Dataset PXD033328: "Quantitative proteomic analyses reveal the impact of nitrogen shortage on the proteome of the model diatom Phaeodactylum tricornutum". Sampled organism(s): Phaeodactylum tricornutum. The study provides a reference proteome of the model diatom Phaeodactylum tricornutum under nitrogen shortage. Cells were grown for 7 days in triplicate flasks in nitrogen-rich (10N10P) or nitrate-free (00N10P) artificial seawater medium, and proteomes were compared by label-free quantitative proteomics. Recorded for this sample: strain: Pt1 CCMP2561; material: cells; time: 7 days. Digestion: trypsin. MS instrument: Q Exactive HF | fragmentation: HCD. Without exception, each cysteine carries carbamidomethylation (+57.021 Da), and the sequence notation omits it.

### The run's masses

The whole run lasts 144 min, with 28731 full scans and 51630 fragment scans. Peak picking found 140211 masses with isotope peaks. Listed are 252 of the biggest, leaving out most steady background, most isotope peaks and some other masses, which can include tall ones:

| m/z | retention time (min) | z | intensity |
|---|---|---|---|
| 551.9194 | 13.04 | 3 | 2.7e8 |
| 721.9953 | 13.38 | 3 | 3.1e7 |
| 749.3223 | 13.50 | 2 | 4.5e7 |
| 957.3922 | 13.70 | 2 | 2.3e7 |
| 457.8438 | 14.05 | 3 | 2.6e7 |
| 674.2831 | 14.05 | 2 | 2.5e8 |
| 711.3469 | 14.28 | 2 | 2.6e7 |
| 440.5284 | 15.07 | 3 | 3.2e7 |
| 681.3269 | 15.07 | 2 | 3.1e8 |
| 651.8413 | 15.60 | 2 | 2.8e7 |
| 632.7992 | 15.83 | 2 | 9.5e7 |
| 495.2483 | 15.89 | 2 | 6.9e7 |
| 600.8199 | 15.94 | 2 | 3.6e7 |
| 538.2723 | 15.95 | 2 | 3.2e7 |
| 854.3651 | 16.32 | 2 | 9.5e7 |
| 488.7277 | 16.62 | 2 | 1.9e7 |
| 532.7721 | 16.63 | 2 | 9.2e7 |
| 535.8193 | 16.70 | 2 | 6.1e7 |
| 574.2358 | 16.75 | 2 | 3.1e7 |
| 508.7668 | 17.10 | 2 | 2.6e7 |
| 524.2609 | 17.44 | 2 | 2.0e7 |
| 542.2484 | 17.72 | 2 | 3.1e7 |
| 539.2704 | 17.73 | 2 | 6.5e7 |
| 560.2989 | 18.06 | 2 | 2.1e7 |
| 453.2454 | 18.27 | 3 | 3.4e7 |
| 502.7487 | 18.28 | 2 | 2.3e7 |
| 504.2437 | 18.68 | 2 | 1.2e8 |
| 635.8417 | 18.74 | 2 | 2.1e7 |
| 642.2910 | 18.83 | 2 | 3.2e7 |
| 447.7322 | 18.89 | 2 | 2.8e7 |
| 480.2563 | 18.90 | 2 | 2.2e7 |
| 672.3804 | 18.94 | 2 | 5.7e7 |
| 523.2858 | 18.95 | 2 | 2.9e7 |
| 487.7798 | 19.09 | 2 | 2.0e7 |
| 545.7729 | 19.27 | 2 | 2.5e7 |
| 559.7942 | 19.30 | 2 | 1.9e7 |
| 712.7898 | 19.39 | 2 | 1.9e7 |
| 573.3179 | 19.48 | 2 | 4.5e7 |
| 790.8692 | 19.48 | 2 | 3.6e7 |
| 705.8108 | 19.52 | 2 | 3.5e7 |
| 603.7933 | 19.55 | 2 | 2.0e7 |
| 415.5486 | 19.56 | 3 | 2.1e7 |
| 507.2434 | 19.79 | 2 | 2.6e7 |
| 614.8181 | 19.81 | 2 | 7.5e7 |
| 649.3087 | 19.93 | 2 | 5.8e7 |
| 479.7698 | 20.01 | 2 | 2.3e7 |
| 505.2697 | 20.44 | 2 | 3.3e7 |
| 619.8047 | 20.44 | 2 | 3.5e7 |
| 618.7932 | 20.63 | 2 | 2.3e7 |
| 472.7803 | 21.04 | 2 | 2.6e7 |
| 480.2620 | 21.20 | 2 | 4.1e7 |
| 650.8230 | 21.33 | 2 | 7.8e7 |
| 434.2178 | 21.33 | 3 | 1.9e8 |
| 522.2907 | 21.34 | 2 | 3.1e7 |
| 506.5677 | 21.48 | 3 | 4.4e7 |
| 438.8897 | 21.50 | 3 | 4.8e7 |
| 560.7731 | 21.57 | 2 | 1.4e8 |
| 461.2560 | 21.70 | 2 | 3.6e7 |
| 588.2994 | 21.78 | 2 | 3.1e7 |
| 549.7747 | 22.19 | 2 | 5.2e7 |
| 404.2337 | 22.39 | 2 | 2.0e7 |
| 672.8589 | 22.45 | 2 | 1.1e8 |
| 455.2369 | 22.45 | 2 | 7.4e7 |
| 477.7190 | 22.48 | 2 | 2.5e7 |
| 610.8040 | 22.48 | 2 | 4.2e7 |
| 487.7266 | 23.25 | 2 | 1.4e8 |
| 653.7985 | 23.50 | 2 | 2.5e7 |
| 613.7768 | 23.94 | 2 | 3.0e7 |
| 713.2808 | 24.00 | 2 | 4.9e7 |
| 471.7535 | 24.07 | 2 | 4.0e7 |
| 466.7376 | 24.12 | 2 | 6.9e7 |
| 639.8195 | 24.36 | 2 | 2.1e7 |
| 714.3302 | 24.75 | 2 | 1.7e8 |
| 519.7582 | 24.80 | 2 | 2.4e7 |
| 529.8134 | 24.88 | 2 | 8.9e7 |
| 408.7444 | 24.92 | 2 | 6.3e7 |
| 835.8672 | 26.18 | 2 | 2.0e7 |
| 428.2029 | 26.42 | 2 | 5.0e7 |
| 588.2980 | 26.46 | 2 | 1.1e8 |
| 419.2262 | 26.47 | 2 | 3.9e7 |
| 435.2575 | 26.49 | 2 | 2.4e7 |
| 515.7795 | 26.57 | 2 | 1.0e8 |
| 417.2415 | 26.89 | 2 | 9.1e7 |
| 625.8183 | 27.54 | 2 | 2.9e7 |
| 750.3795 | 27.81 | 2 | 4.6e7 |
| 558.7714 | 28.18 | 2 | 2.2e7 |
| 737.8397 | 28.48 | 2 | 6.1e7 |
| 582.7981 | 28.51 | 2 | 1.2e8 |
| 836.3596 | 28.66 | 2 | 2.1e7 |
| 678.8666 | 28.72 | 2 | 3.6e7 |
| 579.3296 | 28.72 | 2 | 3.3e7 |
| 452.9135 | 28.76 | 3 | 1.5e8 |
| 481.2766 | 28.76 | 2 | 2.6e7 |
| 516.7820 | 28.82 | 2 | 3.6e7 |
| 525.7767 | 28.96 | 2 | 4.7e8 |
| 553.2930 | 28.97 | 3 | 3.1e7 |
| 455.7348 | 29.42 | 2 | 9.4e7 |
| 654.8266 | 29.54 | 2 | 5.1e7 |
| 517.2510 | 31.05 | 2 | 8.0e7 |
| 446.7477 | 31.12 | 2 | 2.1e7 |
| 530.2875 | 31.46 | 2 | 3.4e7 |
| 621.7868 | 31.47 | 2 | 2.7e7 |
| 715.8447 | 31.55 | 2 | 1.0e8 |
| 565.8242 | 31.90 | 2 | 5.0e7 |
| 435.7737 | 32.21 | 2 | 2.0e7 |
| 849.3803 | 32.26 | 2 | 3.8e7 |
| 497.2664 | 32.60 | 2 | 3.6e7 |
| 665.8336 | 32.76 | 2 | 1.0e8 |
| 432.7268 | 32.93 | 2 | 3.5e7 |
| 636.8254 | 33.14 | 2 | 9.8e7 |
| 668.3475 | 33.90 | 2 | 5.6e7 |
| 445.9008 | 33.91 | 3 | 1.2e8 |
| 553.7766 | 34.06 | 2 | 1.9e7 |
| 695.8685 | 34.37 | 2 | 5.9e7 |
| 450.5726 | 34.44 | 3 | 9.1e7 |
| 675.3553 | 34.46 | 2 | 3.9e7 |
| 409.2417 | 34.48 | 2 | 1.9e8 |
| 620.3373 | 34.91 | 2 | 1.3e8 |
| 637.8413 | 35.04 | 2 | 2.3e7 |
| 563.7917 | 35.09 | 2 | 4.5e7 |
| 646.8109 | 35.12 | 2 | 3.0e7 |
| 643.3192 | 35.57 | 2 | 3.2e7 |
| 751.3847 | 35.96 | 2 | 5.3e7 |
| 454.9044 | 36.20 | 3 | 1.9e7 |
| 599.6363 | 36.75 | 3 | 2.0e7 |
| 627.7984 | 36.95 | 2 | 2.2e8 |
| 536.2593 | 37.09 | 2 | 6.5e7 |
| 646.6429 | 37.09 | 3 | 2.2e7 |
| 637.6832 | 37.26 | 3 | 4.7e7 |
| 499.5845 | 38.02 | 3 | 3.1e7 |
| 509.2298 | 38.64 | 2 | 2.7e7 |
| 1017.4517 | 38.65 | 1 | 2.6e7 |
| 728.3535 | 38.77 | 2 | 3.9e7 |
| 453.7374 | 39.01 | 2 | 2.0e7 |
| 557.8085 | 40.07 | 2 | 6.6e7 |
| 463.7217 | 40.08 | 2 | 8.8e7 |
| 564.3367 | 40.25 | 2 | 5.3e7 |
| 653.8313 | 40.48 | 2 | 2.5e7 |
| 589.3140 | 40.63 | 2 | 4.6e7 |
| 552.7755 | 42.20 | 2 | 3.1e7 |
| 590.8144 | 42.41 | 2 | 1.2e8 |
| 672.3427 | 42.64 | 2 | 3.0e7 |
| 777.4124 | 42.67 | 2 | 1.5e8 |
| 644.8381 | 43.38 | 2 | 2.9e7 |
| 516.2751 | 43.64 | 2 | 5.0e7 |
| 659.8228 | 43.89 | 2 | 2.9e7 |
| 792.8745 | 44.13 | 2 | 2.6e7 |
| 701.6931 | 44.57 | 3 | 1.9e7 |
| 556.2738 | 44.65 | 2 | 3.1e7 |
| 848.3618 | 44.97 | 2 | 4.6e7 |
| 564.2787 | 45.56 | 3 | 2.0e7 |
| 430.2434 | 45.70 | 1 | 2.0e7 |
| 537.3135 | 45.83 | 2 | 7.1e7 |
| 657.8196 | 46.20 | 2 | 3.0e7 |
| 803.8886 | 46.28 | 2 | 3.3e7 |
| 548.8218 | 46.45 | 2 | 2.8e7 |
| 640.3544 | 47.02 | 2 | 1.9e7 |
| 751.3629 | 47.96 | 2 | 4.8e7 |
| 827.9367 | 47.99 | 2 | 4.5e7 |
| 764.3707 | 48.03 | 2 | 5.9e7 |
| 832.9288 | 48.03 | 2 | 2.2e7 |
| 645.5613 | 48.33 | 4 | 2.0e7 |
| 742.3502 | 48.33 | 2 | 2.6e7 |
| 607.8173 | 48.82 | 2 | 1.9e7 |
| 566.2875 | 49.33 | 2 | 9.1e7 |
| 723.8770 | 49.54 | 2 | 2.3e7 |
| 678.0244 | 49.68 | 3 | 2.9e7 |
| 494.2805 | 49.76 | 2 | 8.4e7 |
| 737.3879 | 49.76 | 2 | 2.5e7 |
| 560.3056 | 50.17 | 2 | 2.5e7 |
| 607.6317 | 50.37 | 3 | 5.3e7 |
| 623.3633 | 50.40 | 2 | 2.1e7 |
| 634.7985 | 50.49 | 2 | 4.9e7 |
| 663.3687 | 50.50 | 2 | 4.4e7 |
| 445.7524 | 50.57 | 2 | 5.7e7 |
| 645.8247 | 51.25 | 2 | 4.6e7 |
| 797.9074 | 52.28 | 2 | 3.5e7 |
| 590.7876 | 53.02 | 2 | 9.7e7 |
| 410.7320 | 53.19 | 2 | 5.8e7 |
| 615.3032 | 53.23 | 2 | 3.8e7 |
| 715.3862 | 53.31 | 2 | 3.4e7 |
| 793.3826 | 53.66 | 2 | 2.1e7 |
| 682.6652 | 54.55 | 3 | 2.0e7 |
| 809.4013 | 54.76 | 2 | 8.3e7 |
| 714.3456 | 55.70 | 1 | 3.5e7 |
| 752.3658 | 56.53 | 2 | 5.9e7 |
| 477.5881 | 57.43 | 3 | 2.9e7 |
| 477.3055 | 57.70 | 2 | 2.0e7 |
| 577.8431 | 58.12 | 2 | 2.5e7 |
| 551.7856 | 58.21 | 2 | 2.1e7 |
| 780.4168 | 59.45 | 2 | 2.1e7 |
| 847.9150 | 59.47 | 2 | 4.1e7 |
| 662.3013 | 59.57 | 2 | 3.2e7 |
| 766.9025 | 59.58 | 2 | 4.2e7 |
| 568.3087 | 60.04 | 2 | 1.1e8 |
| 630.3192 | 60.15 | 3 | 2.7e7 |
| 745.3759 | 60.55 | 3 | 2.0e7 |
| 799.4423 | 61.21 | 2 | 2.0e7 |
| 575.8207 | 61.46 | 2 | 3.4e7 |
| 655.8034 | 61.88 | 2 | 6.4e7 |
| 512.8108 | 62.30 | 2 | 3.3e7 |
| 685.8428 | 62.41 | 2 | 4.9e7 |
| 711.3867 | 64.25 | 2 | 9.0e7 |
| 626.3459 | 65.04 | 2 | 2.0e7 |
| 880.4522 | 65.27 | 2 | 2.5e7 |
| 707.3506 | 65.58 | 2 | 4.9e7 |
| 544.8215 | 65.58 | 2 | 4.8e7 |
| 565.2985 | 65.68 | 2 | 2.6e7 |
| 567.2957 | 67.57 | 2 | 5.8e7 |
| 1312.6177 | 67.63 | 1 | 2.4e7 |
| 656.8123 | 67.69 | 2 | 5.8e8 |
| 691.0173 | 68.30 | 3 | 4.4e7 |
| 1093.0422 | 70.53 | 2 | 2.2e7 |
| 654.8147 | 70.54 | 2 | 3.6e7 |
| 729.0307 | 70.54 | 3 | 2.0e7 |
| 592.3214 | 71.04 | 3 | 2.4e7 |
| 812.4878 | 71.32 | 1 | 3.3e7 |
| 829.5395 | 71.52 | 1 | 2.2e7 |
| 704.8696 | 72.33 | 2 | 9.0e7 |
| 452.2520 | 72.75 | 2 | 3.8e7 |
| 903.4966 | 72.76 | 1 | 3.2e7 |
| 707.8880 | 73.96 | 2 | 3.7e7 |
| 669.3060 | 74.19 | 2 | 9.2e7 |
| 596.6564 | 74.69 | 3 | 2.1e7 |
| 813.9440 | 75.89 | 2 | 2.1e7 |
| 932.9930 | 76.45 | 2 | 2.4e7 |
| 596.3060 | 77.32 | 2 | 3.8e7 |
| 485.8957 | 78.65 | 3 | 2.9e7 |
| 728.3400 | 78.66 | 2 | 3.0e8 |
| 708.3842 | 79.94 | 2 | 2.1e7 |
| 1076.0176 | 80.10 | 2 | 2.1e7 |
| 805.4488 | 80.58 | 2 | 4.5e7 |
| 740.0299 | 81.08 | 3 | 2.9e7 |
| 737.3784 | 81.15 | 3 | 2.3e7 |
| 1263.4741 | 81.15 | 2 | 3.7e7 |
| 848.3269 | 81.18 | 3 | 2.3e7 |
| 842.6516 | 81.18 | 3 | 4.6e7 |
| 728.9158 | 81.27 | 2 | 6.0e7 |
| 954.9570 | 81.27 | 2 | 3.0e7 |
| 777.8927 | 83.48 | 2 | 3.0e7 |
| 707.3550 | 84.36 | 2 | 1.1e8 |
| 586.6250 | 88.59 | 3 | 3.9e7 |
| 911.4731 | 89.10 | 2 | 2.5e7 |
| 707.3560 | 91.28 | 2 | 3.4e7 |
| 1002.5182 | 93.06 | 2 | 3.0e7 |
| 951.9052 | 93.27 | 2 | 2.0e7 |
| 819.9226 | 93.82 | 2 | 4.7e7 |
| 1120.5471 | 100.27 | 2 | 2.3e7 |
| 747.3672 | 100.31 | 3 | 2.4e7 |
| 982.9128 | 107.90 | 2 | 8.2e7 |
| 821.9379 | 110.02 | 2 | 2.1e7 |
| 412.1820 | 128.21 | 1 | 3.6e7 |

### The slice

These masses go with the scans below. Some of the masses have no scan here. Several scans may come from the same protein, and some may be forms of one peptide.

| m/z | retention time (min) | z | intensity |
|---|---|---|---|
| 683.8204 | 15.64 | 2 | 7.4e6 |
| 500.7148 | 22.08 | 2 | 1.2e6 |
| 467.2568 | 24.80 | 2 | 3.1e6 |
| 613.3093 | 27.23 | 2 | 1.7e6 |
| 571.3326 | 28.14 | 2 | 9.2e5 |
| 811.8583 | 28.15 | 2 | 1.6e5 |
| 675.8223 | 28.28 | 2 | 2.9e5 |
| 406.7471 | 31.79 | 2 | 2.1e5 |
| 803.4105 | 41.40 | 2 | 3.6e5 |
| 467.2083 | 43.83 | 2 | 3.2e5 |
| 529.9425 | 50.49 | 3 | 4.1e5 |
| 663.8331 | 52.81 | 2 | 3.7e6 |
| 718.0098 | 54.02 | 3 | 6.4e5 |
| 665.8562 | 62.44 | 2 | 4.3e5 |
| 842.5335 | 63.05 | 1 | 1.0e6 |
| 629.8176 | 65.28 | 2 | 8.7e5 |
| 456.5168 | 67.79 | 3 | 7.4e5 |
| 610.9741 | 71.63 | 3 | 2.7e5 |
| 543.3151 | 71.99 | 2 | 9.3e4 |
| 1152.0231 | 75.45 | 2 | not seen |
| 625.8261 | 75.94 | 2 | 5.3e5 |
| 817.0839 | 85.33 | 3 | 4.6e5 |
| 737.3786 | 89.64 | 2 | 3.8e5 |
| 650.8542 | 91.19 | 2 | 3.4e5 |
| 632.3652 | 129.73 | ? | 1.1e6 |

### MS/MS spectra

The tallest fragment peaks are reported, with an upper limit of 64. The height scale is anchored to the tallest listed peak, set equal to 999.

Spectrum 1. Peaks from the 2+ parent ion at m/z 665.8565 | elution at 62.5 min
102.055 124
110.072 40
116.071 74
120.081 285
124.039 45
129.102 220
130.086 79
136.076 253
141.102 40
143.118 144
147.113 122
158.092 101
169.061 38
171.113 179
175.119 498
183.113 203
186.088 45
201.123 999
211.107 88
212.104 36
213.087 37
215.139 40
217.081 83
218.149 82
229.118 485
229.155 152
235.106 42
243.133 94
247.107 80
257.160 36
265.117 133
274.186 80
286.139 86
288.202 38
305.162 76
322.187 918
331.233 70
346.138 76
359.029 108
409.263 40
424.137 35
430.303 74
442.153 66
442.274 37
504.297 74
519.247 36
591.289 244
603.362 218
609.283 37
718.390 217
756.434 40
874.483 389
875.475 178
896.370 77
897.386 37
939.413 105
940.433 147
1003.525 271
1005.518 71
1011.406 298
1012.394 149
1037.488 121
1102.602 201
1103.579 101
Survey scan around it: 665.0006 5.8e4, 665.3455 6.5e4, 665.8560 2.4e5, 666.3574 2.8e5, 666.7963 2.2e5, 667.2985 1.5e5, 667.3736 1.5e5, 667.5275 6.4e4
Likeliest peptide: EVVEGVDVMVVR (confidence 99%)
Marked peaks: y1 = 175.119, y2 = 274.186, y4 = 504.297, y5 = 603.362, y6 = 718.390, y8 = 874.483, y9 = 1003.525, y10 = 1102.602, b2 = 229.118, y1-NH3 = 158.092, y2-NH3 = 257.160, b2-H2O = 211.107, a1 = 102.055, a2 = 201.123, VEG internal = 286.139

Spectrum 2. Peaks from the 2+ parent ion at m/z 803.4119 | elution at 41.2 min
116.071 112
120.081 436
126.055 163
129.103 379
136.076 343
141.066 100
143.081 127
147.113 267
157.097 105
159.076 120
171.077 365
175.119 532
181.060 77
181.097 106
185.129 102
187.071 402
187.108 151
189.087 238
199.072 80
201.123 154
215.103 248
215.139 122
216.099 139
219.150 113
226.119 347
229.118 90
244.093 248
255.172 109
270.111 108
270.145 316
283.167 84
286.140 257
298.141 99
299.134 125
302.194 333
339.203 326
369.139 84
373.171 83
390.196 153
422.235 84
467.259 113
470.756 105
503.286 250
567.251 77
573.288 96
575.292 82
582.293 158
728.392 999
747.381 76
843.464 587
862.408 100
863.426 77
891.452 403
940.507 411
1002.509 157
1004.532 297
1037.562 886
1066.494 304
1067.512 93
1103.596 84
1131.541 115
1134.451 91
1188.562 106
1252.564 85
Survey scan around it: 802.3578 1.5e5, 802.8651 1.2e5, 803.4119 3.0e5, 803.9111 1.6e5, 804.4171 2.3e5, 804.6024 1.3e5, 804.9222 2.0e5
Likeliest peptide: GETNTVIYPQIQDK (confidence 99%)
Marked peaks: y1 = 147.113, y3 = 390.196, y4 = 503.286, y6 = 728.392, y7 = 891.452, y8 = 1004.532, y9 = 1103.596, b2 = 187.071, y1-H2O = 129.103, y3-NH3 = 373.171, b3-H2O = 270.111, a2 = 159.076, PQI internal = 339.203, PQIQ internal = 467.259, Y immonium = 136.076

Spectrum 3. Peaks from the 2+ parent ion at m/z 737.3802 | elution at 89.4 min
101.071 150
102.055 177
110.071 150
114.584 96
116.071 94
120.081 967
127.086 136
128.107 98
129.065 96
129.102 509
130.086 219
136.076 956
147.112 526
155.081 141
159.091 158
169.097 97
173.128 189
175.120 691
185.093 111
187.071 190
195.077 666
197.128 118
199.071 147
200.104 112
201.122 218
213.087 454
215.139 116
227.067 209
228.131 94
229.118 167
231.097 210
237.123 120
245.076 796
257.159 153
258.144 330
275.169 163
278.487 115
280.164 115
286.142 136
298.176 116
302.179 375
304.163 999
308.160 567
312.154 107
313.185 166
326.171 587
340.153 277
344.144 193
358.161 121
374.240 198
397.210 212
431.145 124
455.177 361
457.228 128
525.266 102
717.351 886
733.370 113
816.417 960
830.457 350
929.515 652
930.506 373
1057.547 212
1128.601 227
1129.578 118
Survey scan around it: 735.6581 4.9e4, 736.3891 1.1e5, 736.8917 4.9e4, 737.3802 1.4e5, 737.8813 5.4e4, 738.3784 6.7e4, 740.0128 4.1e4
Likeliest peptide: unknown

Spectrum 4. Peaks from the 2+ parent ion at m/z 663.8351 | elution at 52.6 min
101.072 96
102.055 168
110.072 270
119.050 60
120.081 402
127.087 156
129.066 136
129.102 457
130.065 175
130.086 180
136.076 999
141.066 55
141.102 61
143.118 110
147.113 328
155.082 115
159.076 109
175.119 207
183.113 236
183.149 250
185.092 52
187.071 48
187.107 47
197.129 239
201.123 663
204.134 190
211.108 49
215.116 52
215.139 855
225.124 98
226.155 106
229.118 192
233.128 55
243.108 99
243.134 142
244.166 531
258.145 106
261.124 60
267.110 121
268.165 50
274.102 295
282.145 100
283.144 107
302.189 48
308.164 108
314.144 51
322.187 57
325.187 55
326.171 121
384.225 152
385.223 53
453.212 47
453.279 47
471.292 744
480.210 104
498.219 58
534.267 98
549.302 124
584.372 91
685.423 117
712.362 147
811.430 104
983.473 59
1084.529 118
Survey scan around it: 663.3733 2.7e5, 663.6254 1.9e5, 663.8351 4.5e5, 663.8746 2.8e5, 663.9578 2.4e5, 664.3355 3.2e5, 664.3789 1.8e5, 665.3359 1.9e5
Likeliest peptide: ELTGDVYFGTPK (confidence 99%)
Marked peaks: y1 = 147.113, y2 = 244.166, y5 = 549.302, y6 = 712.362, y7 = 811.430, y9 = 983.473, y10 = 1084.529, b2 = 243.134, y1-H2O = 129.102, y1-NH3 = 130.086, y2-H2O = 226.155, y4-H2O = 384.225, b2-H2O = 225.124, b3-H2O = 326.171, b5-H2O = 498.219, a1 = 102.055, a2 = 215.139, TG-H2O internal = 141.066, TG internal = 159.076, TGD internal = 274.102, F immonium = 120.081, Y immonium = 136.076

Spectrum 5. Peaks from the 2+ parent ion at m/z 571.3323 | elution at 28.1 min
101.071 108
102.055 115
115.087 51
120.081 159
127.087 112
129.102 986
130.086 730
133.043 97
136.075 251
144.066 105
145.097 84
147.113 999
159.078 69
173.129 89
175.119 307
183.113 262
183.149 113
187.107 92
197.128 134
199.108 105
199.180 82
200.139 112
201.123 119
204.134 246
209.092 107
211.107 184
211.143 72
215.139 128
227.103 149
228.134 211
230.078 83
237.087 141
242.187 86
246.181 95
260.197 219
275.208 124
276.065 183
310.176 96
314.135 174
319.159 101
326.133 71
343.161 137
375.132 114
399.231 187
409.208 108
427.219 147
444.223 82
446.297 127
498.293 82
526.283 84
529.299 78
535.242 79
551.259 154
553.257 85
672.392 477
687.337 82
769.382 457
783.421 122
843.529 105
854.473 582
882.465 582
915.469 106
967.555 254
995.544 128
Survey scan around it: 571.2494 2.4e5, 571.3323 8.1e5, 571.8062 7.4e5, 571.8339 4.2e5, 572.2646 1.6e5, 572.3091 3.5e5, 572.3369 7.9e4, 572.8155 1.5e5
Likeliest peptide: ELRPESGLLK (confidence 90%)
Marked peaks: y1 = 147.113, y2 = 260.197, b3 = 399.231, b7 = 769.382, b8 = 882.465, b9 = 995.544, y1-H2O = 129.102, y1-NH3 = 130.086, y2-H2O = 242.187, y9-NH3^2 = 498.293, a1 = 102.055, a2 = 215.139, a8 = 854.473, a9 = 967.555, PES internal = 314.135

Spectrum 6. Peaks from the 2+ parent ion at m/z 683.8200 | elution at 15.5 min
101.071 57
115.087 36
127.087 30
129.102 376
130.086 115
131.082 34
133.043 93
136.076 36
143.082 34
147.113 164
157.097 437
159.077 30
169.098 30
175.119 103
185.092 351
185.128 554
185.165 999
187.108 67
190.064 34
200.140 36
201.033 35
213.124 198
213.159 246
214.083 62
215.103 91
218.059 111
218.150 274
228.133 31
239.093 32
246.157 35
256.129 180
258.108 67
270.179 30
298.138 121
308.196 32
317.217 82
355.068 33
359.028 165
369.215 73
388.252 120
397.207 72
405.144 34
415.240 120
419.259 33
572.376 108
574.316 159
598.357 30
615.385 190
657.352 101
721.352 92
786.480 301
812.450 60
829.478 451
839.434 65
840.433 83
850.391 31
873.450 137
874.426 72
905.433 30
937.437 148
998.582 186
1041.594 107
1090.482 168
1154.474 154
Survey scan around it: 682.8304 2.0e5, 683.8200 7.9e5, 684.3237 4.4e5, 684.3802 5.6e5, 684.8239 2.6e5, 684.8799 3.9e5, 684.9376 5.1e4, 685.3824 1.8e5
Likeliest peptide: LVGCSEM(+15.99)GEAVAK (confidence 99%)
Marked peaks: y1 = 147.113, y2 = 218.150, y3 = 317.217, y4 = 388.252, y6 = 574.316, y7 = 721.352, y8 = 850.391, y9 = 937.437, y11 = 1154.474, b2 = 213.159, b3 = 270.179, y1-H2O = 129.102, y1-NH3 = 130.086, y2-H2O = 200.140, y7-CH4SO = 657.352, y11-CH4SO = 1090.482, a2 = 185.165, GEA internal = 258.108, M(+15.99)GEA internal = 405.144, C(cam) immonium = 133.043

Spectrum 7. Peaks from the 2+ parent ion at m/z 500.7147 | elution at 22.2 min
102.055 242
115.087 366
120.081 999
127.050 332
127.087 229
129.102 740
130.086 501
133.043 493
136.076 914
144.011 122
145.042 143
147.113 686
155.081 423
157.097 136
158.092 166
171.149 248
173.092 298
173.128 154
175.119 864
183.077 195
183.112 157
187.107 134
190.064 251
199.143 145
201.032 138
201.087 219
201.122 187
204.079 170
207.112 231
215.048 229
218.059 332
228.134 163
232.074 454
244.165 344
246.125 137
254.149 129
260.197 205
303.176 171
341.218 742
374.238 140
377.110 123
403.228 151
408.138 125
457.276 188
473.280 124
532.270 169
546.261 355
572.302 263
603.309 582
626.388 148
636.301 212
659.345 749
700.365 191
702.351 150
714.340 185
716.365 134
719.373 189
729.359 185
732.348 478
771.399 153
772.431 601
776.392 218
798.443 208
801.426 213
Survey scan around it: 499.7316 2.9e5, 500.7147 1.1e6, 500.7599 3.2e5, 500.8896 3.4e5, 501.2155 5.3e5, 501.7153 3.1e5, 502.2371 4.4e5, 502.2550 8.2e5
Likeliest peptide: CGFDM(+15.99)NLK (confidence 99%)
Marked peaks: y1 = 147.113, y2 = 260.197, y3 = 374.238, y5 = 636.301, b2 = 218.059, y1-H2O = 129.102, y1-NH3 = 130.086, y4-CH4SO = 457.276, y5-CH4SO = 572.302, y6-CH4SO = 719.373, y7-CH4SO = 776.392, a1 = 133.043, a2 = 190.064, DM(+15.99)N internal = 377.110, F immonium = 120.081

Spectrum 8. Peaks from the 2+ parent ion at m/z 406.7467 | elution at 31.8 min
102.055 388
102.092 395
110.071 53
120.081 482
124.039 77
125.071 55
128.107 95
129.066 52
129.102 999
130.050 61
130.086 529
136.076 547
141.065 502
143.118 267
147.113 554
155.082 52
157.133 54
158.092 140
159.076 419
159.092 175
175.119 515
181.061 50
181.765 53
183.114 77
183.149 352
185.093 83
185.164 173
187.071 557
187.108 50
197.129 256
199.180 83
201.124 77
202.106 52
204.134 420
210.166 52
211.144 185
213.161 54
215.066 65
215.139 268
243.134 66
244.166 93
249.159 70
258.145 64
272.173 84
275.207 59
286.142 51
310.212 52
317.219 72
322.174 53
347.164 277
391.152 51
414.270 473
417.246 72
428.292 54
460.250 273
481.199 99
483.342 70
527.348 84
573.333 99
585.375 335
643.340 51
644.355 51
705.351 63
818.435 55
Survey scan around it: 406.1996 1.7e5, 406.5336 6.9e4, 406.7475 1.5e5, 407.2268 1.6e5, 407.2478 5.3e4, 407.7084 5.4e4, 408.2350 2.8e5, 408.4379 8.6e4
Likeliest peptide: GEVLPIGK (confidence 99%)
Marked peaks: y1 = 147.113, y2 = 204.134, y3 = 317.219, y4 = 414.270, y5 = 527.348, b2 = 187.071, b3 = 286.142, y1-H2O = 129.102, y1-NH3 = 130.086, y2-NH3 = 187.108, a2 = 159.076, a3 = 258.145, VLP internal = 310.212, E immonium = 102.055

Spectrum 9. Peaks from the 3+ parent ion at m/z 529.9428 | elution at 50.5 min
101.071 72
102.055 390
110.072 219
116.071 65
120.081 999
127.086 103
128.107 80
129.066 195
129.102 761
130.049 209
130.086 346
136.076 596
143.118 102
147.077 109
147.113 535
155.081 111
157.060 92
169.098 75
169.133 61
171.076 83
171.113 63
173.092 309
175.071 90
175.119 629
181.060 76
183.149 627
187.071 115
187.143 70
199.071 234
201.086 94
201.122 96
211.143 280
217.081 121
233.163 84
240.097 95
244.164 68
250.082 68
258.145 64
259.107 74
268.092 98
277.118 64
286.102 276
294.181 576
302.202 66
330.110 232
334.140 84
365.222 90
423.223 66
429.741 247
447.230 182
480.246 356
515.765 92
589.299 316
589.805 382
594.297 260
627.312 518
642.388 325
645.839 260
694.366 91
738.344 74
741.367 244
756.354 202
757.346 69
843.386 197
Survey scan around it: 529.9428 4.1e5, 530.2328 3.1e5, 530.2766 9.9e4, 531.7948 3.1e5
Likeliest peptide: AEPLFGDEGEIVRR (confidence 95%)
Marked peaks: y1 = 175.119, y6^2 = 365.222, y7^2 = 429.741, y9^2 = 515.765, y10^2 = 589.299, y11^2 = 645.839, y12^2 = 694.366, b2 = 201.086, a2 = 173.092, E immonium = 102.055, F immonium = 120.081, y10^2+i = 589.805

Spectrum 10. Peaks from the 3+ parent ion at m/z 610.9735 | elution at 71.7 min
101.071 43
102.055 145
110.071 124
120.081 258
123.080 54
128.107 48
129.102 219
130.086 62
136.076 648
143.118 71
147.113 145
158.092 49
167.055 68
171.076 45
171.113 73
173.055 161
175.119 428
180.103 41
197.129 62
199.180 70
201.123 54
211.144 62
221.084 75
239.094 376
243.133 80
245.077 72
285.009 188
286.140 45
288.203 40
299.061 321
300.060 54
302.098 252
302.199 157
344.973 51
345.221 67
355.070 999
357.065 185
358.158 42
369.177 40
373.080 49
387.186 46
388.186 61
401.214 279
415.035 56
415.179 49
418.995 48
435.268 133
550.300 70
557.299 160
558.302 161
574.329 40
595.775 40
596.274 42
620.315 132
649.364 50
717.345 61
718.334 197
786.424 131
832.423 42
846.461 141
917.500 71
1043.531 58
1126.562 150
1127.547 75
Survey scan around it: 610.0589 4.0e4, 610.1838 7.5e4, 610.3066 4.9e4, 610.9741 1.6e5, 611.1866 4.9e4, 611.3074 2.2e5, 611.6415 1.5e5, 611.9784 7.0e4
Likeliest peptide: IGDELIM(+15.99)QEHVDFLR (confidence 99%)
Marked peaks: y1 = 175.119, y2 = 288.203, y3 = 435.268, y4 = 550.300, y5 = 649.364, y6 = 786.424, y8 = 1043.531, y9^2 = 595.775, b2 = 171.113, b3 = 286.140, b4 = 415.179, y1-NH3 = 158.092, y9-CH4SO = 1126.562, a2 = 143.118, a4 = 387.186, Q immonium = 101.071, E immonium = 102.055, H immonium = 110.071, F immonium = 120.081, y9^2+i = 596.274

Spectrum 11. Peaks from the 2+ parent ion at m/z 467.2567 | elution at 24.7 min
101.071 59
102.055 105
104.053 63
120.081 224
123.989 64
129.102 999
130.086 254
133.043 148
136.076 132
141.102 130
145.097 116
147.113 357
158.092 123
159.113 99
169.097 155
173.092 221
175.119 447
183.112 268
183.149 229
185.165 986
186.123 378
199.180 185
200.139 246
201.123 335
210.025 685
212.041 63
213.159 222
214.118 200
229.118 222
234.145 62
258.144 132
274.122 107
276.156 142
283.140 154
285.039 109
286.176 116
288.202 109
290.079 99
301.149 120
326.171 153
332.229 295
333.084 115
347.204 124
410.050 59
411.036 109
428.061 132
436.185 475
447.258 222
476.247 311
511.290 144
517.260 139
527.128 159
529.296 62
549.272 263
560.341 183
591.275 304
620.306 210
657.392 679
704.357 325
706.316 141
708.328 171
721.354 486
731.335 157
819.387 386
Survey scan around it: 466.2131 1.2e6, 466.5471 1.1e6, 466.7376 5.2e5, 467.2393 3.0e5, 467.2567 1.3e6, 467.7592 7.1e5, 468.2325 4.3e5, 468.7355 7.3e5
Likeliest peptide: VLTALCEK (confidence 99%)
Marked peaks: y1 = 147.113, y2 = 276.156, y3 = 436.185, y4 = 549.272, y5 = 620.306, y6 = 721.354, b2 = 213.159, y1-H2O = 129.102, y1-NH3 = 130.086, y2-H2O = 258.144, a2 = 185.165, LTA internal = 286.176, E immonium = 102.055, C(cam) immonium = 133.043

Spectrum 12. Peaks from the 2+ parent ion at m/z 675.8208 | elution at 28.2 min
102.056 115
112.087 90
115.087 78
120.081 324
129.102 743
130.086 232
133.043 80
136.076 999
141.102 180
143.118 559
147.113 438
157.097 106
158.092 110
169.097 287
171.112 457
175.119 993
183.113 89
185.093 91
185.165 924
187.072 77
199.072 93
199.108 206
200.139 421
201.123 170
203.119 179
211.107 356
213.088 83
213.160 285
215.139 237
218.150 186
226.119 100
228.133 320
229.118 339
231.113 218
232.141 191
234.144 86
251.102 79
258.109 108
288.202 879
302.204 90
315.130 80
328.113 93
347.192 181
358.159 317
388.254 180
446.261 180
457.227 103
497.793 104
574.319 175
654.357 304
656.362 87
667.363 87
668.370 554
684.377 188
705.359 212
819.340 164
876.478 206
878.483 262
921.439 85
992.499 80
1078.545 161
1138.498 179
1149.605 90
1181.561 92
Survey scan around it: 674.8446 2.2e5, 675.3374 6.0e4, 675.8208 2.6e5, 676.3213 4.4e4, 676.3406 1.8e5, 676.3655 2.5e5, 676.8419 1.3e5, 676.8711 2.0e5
Against scan 6, the neutral mass is about 16.00 Da lighter. Recurring here: scan 6's b2, y1, y2, y4 and y6. Moved by the same mass: that scan's y7 to 705.359, y9 to 921.439, y11 to 1138.498.
Likeliest peptide: LVGCSEMGEAVAK (confidence 99%)
Marked peaks: y1 = 147.113, y2 = 218.150, y4 = 388.254, y6 = 574.319, y7 = 705.359, y9 = 921.439, y11 = 1138.498, b2 = 213.160, y1-H2O = 129.102, y1-NH3 = 130.086, y2-H2O = 200.139, y2-NH3 = 201.123, a2 = 185.165, E immonium = 102.056, C(cam) immonium = 133.043

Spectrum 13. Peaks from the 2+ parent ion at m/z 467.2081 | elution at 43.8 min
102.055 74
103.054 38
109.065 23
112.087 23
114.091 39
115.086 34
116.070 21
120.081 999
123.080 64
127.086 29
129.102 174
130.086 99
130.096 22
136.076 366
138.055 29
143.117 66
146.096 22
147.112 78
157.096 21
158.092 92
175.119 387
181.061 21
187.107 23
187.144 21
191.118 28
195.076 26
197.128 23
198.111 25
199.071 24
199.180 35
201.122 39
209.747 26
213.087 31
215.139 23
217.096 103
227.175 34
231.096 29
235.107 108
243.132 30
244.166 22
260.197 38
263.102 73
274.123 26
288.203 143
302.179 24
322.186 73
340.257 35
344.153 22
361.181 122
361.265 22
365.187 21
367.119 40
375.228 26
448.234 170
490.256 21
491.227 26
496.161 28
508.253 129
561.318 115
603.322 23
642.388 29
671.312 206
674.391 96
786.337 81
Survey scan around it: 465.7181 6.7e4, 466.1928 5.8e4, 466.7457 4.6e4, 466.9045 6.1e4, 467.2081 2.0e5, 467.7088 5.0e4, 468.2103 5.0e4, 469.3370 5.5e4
Likeliest peptide: FDYFGER (confidence 99%)
Marked peaks: y1 = 175.119, y3 = 361.181, y4 = 508.253, y5 = 671.312, y6 = 786.337, b2 = 263.102, y1-NH3 = 158.092, y3-NH3 = 344.153, y4-NH3 = 491.227, a2 = 235.107, E immonium = 102.055, R-NH3 immonium = 112.087, F immonium = 120.081, Y immonium = 136.076

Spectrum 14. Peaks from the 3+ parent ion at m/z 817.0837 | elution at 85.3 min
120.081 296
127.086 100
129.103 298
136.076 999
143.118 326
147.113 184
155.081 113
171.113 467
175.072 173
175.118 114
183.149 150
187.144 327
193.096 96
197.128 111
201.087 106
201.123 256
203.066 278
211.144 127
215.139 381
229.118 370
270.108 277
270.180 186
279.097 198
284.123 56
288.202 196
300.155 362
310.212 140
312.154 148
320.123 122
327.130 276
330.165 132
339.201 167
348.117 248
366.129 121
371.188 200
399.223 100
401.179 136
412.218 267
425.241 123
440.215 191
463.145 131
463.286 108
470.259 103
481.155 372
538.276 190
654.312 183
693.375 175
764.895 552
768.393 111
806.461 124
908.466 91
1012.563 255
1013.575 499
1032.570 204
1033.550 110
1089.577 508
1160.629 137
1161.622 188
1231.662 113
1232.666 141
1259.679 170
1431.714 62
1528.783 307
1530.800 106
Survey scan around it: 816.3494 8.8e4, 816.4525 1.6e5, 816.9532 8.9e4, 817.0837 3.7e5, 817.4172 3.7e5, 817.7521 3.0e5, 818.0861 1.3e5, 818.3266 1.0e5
Likeliest peptide: DSYDITLLPGDGIGPEITESTKK (confidence 99%)
Marked peaks: y1 = 147.113, y4 = 463.286, y6 = 693.375, y7 = 806.461, y10 = 1089.577, y12 = 1259.679, y15 = 1528.783, y15^2 = 764.895, b2 = 203.066, b3 = 366.129, b4 = 481.155, y1-H2O = 129.103, y20-H2O^2 = 1033.550, b3-H2O = 348.117, b4-H2O = 463.145, a2 = 175.072, PGD internal = 270.108, GPE internal = 284.123, DIT-H2O internal = 312.154, PGDG internal = 327.130, DIT internal = 330.165, PGDGI internal = 440.215, Y immonium = 136.076

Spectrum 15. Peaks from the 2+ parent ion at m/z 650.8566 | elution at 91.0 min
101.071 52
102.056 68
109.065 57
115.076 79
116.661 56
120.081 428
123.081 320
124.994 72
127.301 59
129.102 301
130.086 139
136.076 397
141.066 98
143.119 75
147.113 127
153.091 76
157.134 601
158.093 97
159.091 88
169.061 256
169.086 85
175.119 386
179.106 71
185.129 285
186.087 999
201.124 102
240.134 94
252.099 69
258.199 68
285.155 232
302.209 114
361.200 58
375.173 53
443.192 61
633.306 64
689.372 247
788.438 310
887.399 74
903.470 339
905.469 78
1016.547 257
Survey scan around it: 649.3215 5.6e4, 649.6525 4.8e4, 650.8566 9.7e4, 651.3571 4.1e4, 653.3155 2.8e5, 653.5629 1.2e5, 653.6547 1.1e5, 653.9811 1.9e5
Likeliest peptide: ANVLDVSQLWR (confidence 99%)
Marked peaks: y1 = 175.119, y2 = 361.200, y5 = 689.372, y6 = 788.438, y7 = 903.470, y8 = 1016.547, b2 = 186.087, b3 = 285.155, b2-NH3 = 169.061, a2 = 158.093, Q immonium = 101.071, W immonium = 159.091

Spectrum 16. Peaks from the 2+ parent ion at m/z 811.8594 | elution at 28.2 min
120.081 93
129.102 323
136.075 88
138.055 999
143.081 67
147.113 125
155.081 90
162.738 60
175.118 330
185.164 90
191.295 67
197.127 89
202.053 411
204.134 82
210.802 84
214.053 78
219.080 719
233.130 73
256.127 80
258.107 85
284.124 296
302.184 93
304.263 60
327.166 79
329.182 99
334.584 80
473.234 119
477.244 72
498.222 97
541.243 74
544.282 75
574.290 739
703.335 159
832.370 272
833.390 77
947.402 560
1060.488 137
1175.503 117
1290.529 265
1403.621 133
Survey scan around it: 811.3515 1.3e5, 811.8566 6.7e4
Likeliest peptide: AM(+15.99)LDDIDEEPSASGR at M+1 (confidence 99%)
Marked peaks: y1 = 175.118, y5 = 477.244, y6 = 574.290, y7 = 703.335, y8 = 832.370, y9 = 947.402, y10 = 1060.488, y11 = 1175.503, y12 = 1290.529, y13 = 1403.621, b2 = 219.080, b2-CH4SO = 155.081, PSA internal = 256.127

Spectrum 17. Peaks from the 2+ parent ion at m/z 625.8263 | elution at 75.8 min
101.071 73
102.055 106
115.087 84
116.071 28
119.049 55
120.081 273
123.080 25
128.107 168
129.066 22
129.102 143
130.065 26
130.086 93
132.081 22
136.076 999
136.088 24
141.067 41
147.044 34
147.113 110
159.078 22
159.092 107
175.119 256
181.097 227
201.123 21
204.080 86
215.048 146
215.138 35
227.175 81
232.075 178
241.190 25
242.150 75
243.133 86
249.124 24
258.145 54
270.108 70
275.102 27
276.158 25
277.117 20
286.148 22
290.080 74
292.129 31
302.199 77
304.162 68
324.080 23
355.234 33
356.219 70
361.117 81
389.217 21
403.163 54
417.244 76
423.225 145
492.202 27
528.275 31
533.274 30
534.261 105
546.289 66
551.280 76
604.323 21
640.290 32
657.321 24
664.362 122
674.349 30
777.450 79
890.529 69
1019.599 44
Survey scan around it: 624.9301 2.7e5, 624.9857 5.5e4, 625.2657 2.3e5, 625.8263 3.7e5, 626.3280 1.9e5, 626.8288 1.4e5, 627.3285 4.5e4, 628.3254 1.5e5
Likeliest peptide: ACELLLQFEK (confidence 99%)
Marked peaks: y1 = 147.113, y2 = 276.158, y3 = 423.225, y4 = 551.280, y5 = 664.362, y6 = 777.450, y7 = 890.529, b2 = 232.075, b3 = 361.117, y1-H2O = 129.102, y1-NH3 = 130.086, y2-H2O = 258.145, y4-H2O = 533.274, y4-NH3 = 534.261, a2 = 204.080, LLQ internal = 355.234, ELL internal = 356.219, LQF internal = 389.217, CEL internal = 403.163, Q immonium = 101.071, E immonium = 102.055, F immonium = 120.081

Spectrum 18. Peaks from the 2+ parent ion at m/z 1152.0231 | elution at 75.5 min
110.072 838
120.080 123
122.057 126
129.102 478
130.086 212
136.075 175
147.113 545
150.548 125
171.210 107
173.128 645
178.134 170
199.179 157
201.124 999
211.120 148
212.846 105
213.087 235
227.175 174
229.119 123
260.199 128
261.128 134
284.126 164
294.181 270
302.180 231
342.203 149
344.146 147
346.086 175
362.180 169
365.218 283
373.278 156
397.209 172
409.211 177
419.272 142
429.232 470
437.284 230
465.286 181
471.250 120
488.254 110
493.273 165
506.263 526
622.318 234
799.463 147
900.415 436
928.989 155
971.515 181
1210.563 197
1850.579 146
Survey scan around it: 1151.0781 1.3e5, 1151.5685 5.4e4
Likeliest peptide: SLIDVEDQEM(+15.99)QVDYEQFAK (confidence 90%)
Marked peaks: y1 = 147.113, y3 = 365.218, y4 = 493.273, y5 = 622.318, b2 = 201.124, b4 = 429.232, b8 = 900.415, y1-H2O = 129.102, y1-NH3 = 130.086, y10-CH4SO = 1210.563, a2 = 173.128, LID internal = 342.203, DVE internal = 344.146, F immonium = 120.080, Y immonium = 136.075

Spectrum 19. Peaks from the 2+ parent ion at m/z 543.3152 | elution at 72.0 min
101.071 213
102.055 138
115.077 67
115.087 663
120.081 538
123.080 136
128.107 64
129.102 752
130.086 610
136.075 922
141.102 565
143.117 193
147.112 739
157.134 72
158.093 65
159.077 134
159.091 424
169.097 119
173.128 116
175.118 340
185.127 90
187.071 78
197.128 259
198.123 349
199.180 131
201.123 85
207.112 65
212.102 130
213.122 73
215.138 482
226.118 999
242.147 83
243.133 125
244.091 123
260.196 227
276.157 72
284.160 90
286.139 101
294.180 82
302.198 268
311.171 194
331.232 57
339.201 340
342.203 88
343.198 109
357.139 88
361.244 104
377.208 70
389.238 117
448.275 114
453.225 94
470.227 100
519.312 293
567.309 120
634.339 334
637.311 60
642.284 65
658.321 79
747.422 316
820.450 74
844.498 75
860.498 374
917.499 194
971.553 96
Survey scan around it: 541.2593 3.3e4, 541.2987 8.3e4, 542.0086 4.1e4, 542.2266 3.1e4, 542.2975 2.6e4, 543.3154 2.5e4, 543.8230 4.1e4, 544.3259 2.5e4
Likeliest peptide: PQLIDASTLK (confidence 99%)
Marked peaks: y1 = 147.112, y2 = 260.196, y3 = 361.244, y4 = 448.275, y5 = 519.312, y6 = 634.339, y7 = 747.422, y8 = 860.498, b2 = 226.118, b3 = 339.201, b5 = 567.309, y1-H2O = 129.102, y1-NH3 = 130.086, a2 = 198.123, LID internal = 342.203, Q immonium = 101.071

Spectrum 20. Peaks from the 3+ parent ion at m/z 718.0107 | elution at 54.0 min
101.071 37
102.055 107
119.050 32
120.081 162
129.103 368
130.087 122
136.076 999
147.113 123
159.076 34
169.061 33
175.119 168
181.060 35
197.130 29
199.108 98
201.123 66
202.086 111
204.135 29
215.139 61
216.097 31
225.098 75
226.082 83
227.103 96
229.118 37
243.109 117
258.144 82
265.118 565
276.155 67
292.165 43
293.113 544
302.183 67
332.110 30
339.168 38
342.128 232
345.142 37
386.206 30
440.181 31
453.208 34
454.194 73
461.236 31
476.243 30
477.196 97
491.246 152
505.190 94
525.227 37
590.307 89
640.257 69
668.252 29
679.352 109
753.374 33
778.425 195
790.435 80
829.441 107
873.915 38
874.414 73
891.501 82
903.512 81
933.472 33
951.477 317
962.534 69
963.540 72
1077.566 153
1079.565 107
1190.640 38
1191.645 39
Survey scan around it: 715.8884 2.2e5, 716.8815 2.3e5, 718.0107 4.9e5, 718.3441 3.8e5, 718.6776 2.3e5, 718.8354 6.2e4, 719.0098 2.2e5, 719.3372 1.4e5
Likeliest peptide: YELPEDYYKPTYVSQEK (confidence 99%)
Marked peaks: y1 = 147.113, y2 = 276.155, y4 = 491.246, y6 = 753.374, y8 = 951.477, y8^2 = 476.243, y9 = 1079.565, y14^2 = 873.915, b2 = 293.113, y1-H2O = 129.103, y1-NH3 = 130.087, y2-H2O = 258.144, y3-H2O = 386.206, y8-H2O = 933.472, a2 = 265.118, PT internal = 199.108, SQ internal = 216.097, PE internal = 227.103, YK internal = 292.165, PED internal = 342.128, SQE internal = 345.142, PTYV internal = 461.236, PEDY internal = 505.190, PEDYY internal = 668.252, Q immonium = 101.071, E immonium = 102.055, Y immonium = 136.076, y14^2+i = 874.414

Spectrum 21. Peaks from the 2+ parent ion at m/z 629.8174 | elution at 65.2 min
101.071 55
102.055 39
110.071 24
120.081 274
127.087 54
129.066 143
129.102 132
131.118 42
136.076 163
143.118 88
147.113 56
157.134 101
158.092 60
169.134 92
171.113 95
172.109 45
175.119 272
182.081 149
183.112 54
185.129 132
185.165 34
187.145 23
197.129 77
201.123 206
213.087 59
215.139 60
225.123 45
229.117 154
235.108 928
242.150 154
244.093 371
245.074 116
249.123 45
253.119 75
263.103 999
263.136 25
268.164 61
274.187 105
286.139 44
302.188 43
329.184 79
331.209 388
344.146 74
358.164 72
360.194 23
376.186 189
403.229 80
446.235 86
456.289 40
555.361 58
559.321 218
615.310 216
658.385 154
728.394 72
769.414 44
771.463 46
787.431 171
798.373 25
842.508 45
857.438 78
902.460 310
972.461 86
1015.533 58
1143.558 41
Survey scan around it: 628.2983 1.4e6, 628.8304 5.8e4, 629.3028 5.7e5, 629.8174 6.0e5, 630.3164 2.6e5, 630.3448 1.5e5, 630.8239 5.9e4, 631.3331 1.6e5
Likeliest peptide: AGDLDEVLDGVR (confidence 99%)
Marked peaks: y1 = 175.119, y2 = 274.187, y3 = 331.209, y4 = 446.235, y5 = 559.321, y6 = 658.385, y7 = 787.431, y8 = 902.460, y9 = 1015.533, b2 = 129.066, b3 = 244.093, y1-NH3 = 158.092, y7-H2O = 769.414, a2 = 101.071, GDL internal = 286.139, DLD internal = 344.146, LDE internal = 358.164, E immonium = 102.055

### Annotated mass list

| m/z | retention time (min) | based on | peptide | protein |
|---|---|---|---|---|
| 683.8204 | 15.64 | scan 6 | LVGCSEM(+15.99)GEAVAK | IPMDH |
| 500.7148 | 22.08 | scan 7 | CGFDM(+15.99)NLK | IPMDH |
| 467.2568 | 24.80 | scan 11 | VLTALCEK | IPMDH |
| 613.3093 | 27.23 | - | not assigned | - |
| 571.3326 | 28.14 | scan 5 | ELRPESGLLK | IPMDH |
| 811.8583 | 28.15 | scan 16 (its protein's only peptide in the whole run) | AM(+15.99)LDDIDEEPSASGR at M+1 | Uncharacterized protein (B7S3M9) (rests on one peptide) |
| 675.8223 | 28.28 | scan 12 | LVGCSEMGEAVAK | IPMDH |
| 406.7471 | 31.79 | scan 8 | GEVLPIGK | DXS |
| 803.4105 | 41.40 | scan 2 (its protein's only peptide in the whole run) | GETNTVIYPQIQDK | Uncharacterized protein (B7S3M9) (rests on one peptide) |
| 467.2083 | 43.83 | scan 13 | FDYFGER | Cyclic nucleotide-binding domain-containing protein (A0A8J9SQF1) |
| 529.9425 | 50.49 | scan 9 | AEPLFGDEGEIVRR | Cyclic nucleotide-binding domain-containing protein (A0A8J9SQF1) |
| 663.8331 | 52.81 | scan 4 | ELTGDVYFGTPK | IPMDH |
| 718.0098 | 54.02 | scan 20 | YELPEDYYKPTYVSQEK | Cyclic nucleotide-binding domain-containing protein (A0A8J9SQF1) |
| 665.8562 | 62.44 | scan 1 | EVVEGVDVMVVR | IPMDH |
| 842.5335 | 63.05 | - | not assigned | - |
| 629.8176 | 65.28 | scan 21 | AGDLDEVLDGVR | Cyclic nucleotide-binding domain-containing protein (A0A8J9SQF1) |
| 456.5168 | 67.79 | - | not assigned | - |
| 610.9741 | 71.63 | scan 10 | IGDELIM(+15.99)QEHVDFLR | Cyclic nucleotide-binding domain-containing protein (A0A8J9SQF1) |
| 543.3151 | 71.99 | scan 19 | PQLIDASTLK | IPMDH |
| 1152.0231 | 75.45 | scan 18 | SLIDVEDQEM(+15.99)QVDYEQFAK | Cyclic nucleotide-binding domain-containing protein (A0A8J9SQF1) |
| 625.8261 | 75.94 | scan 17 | ACELLLQFEK | NarL family transcriptional regulator (A0A8J9X1D6) |
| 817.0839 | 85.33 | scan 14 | DSYDITLLPGDGIGPEITESTKK | IPMDH |
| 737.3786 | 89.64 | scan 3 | not assigned | - |
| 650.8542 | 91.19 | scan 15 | ANVLDVSQLWR | IPMDH |
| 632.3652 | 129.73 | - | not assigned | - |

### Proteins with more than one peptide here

- Scans 1, 4, 5, 6, 7, 11, 12, 14, 15 and 19: 9 peptides of 3-isopropylmalate dehydrogenase (IPMDH, B7G1X8). These scans cover residues 45-83, 129-138, 156-165, 167-190, 236-246 and 389-401 of its 416 residues.
- Scans 2 and 16: 2 peptides of Uncharacterized protein (PHATRDRAFT_bd1568, B7S3M9). These scans cover residues 109-122 and 565-579 of its 615 residues.
- Scans 9, 10, 13, 18, 20 and 21: 6 peptides of Cyclic nucleotide-binding domain-containing protein (PTTT1_LOCUS32015, A0A8J9SQF1). These scans cover residues 261-275, 354-360, 412-428, 457-470, 576-587 and 596-614 of its 621 residues.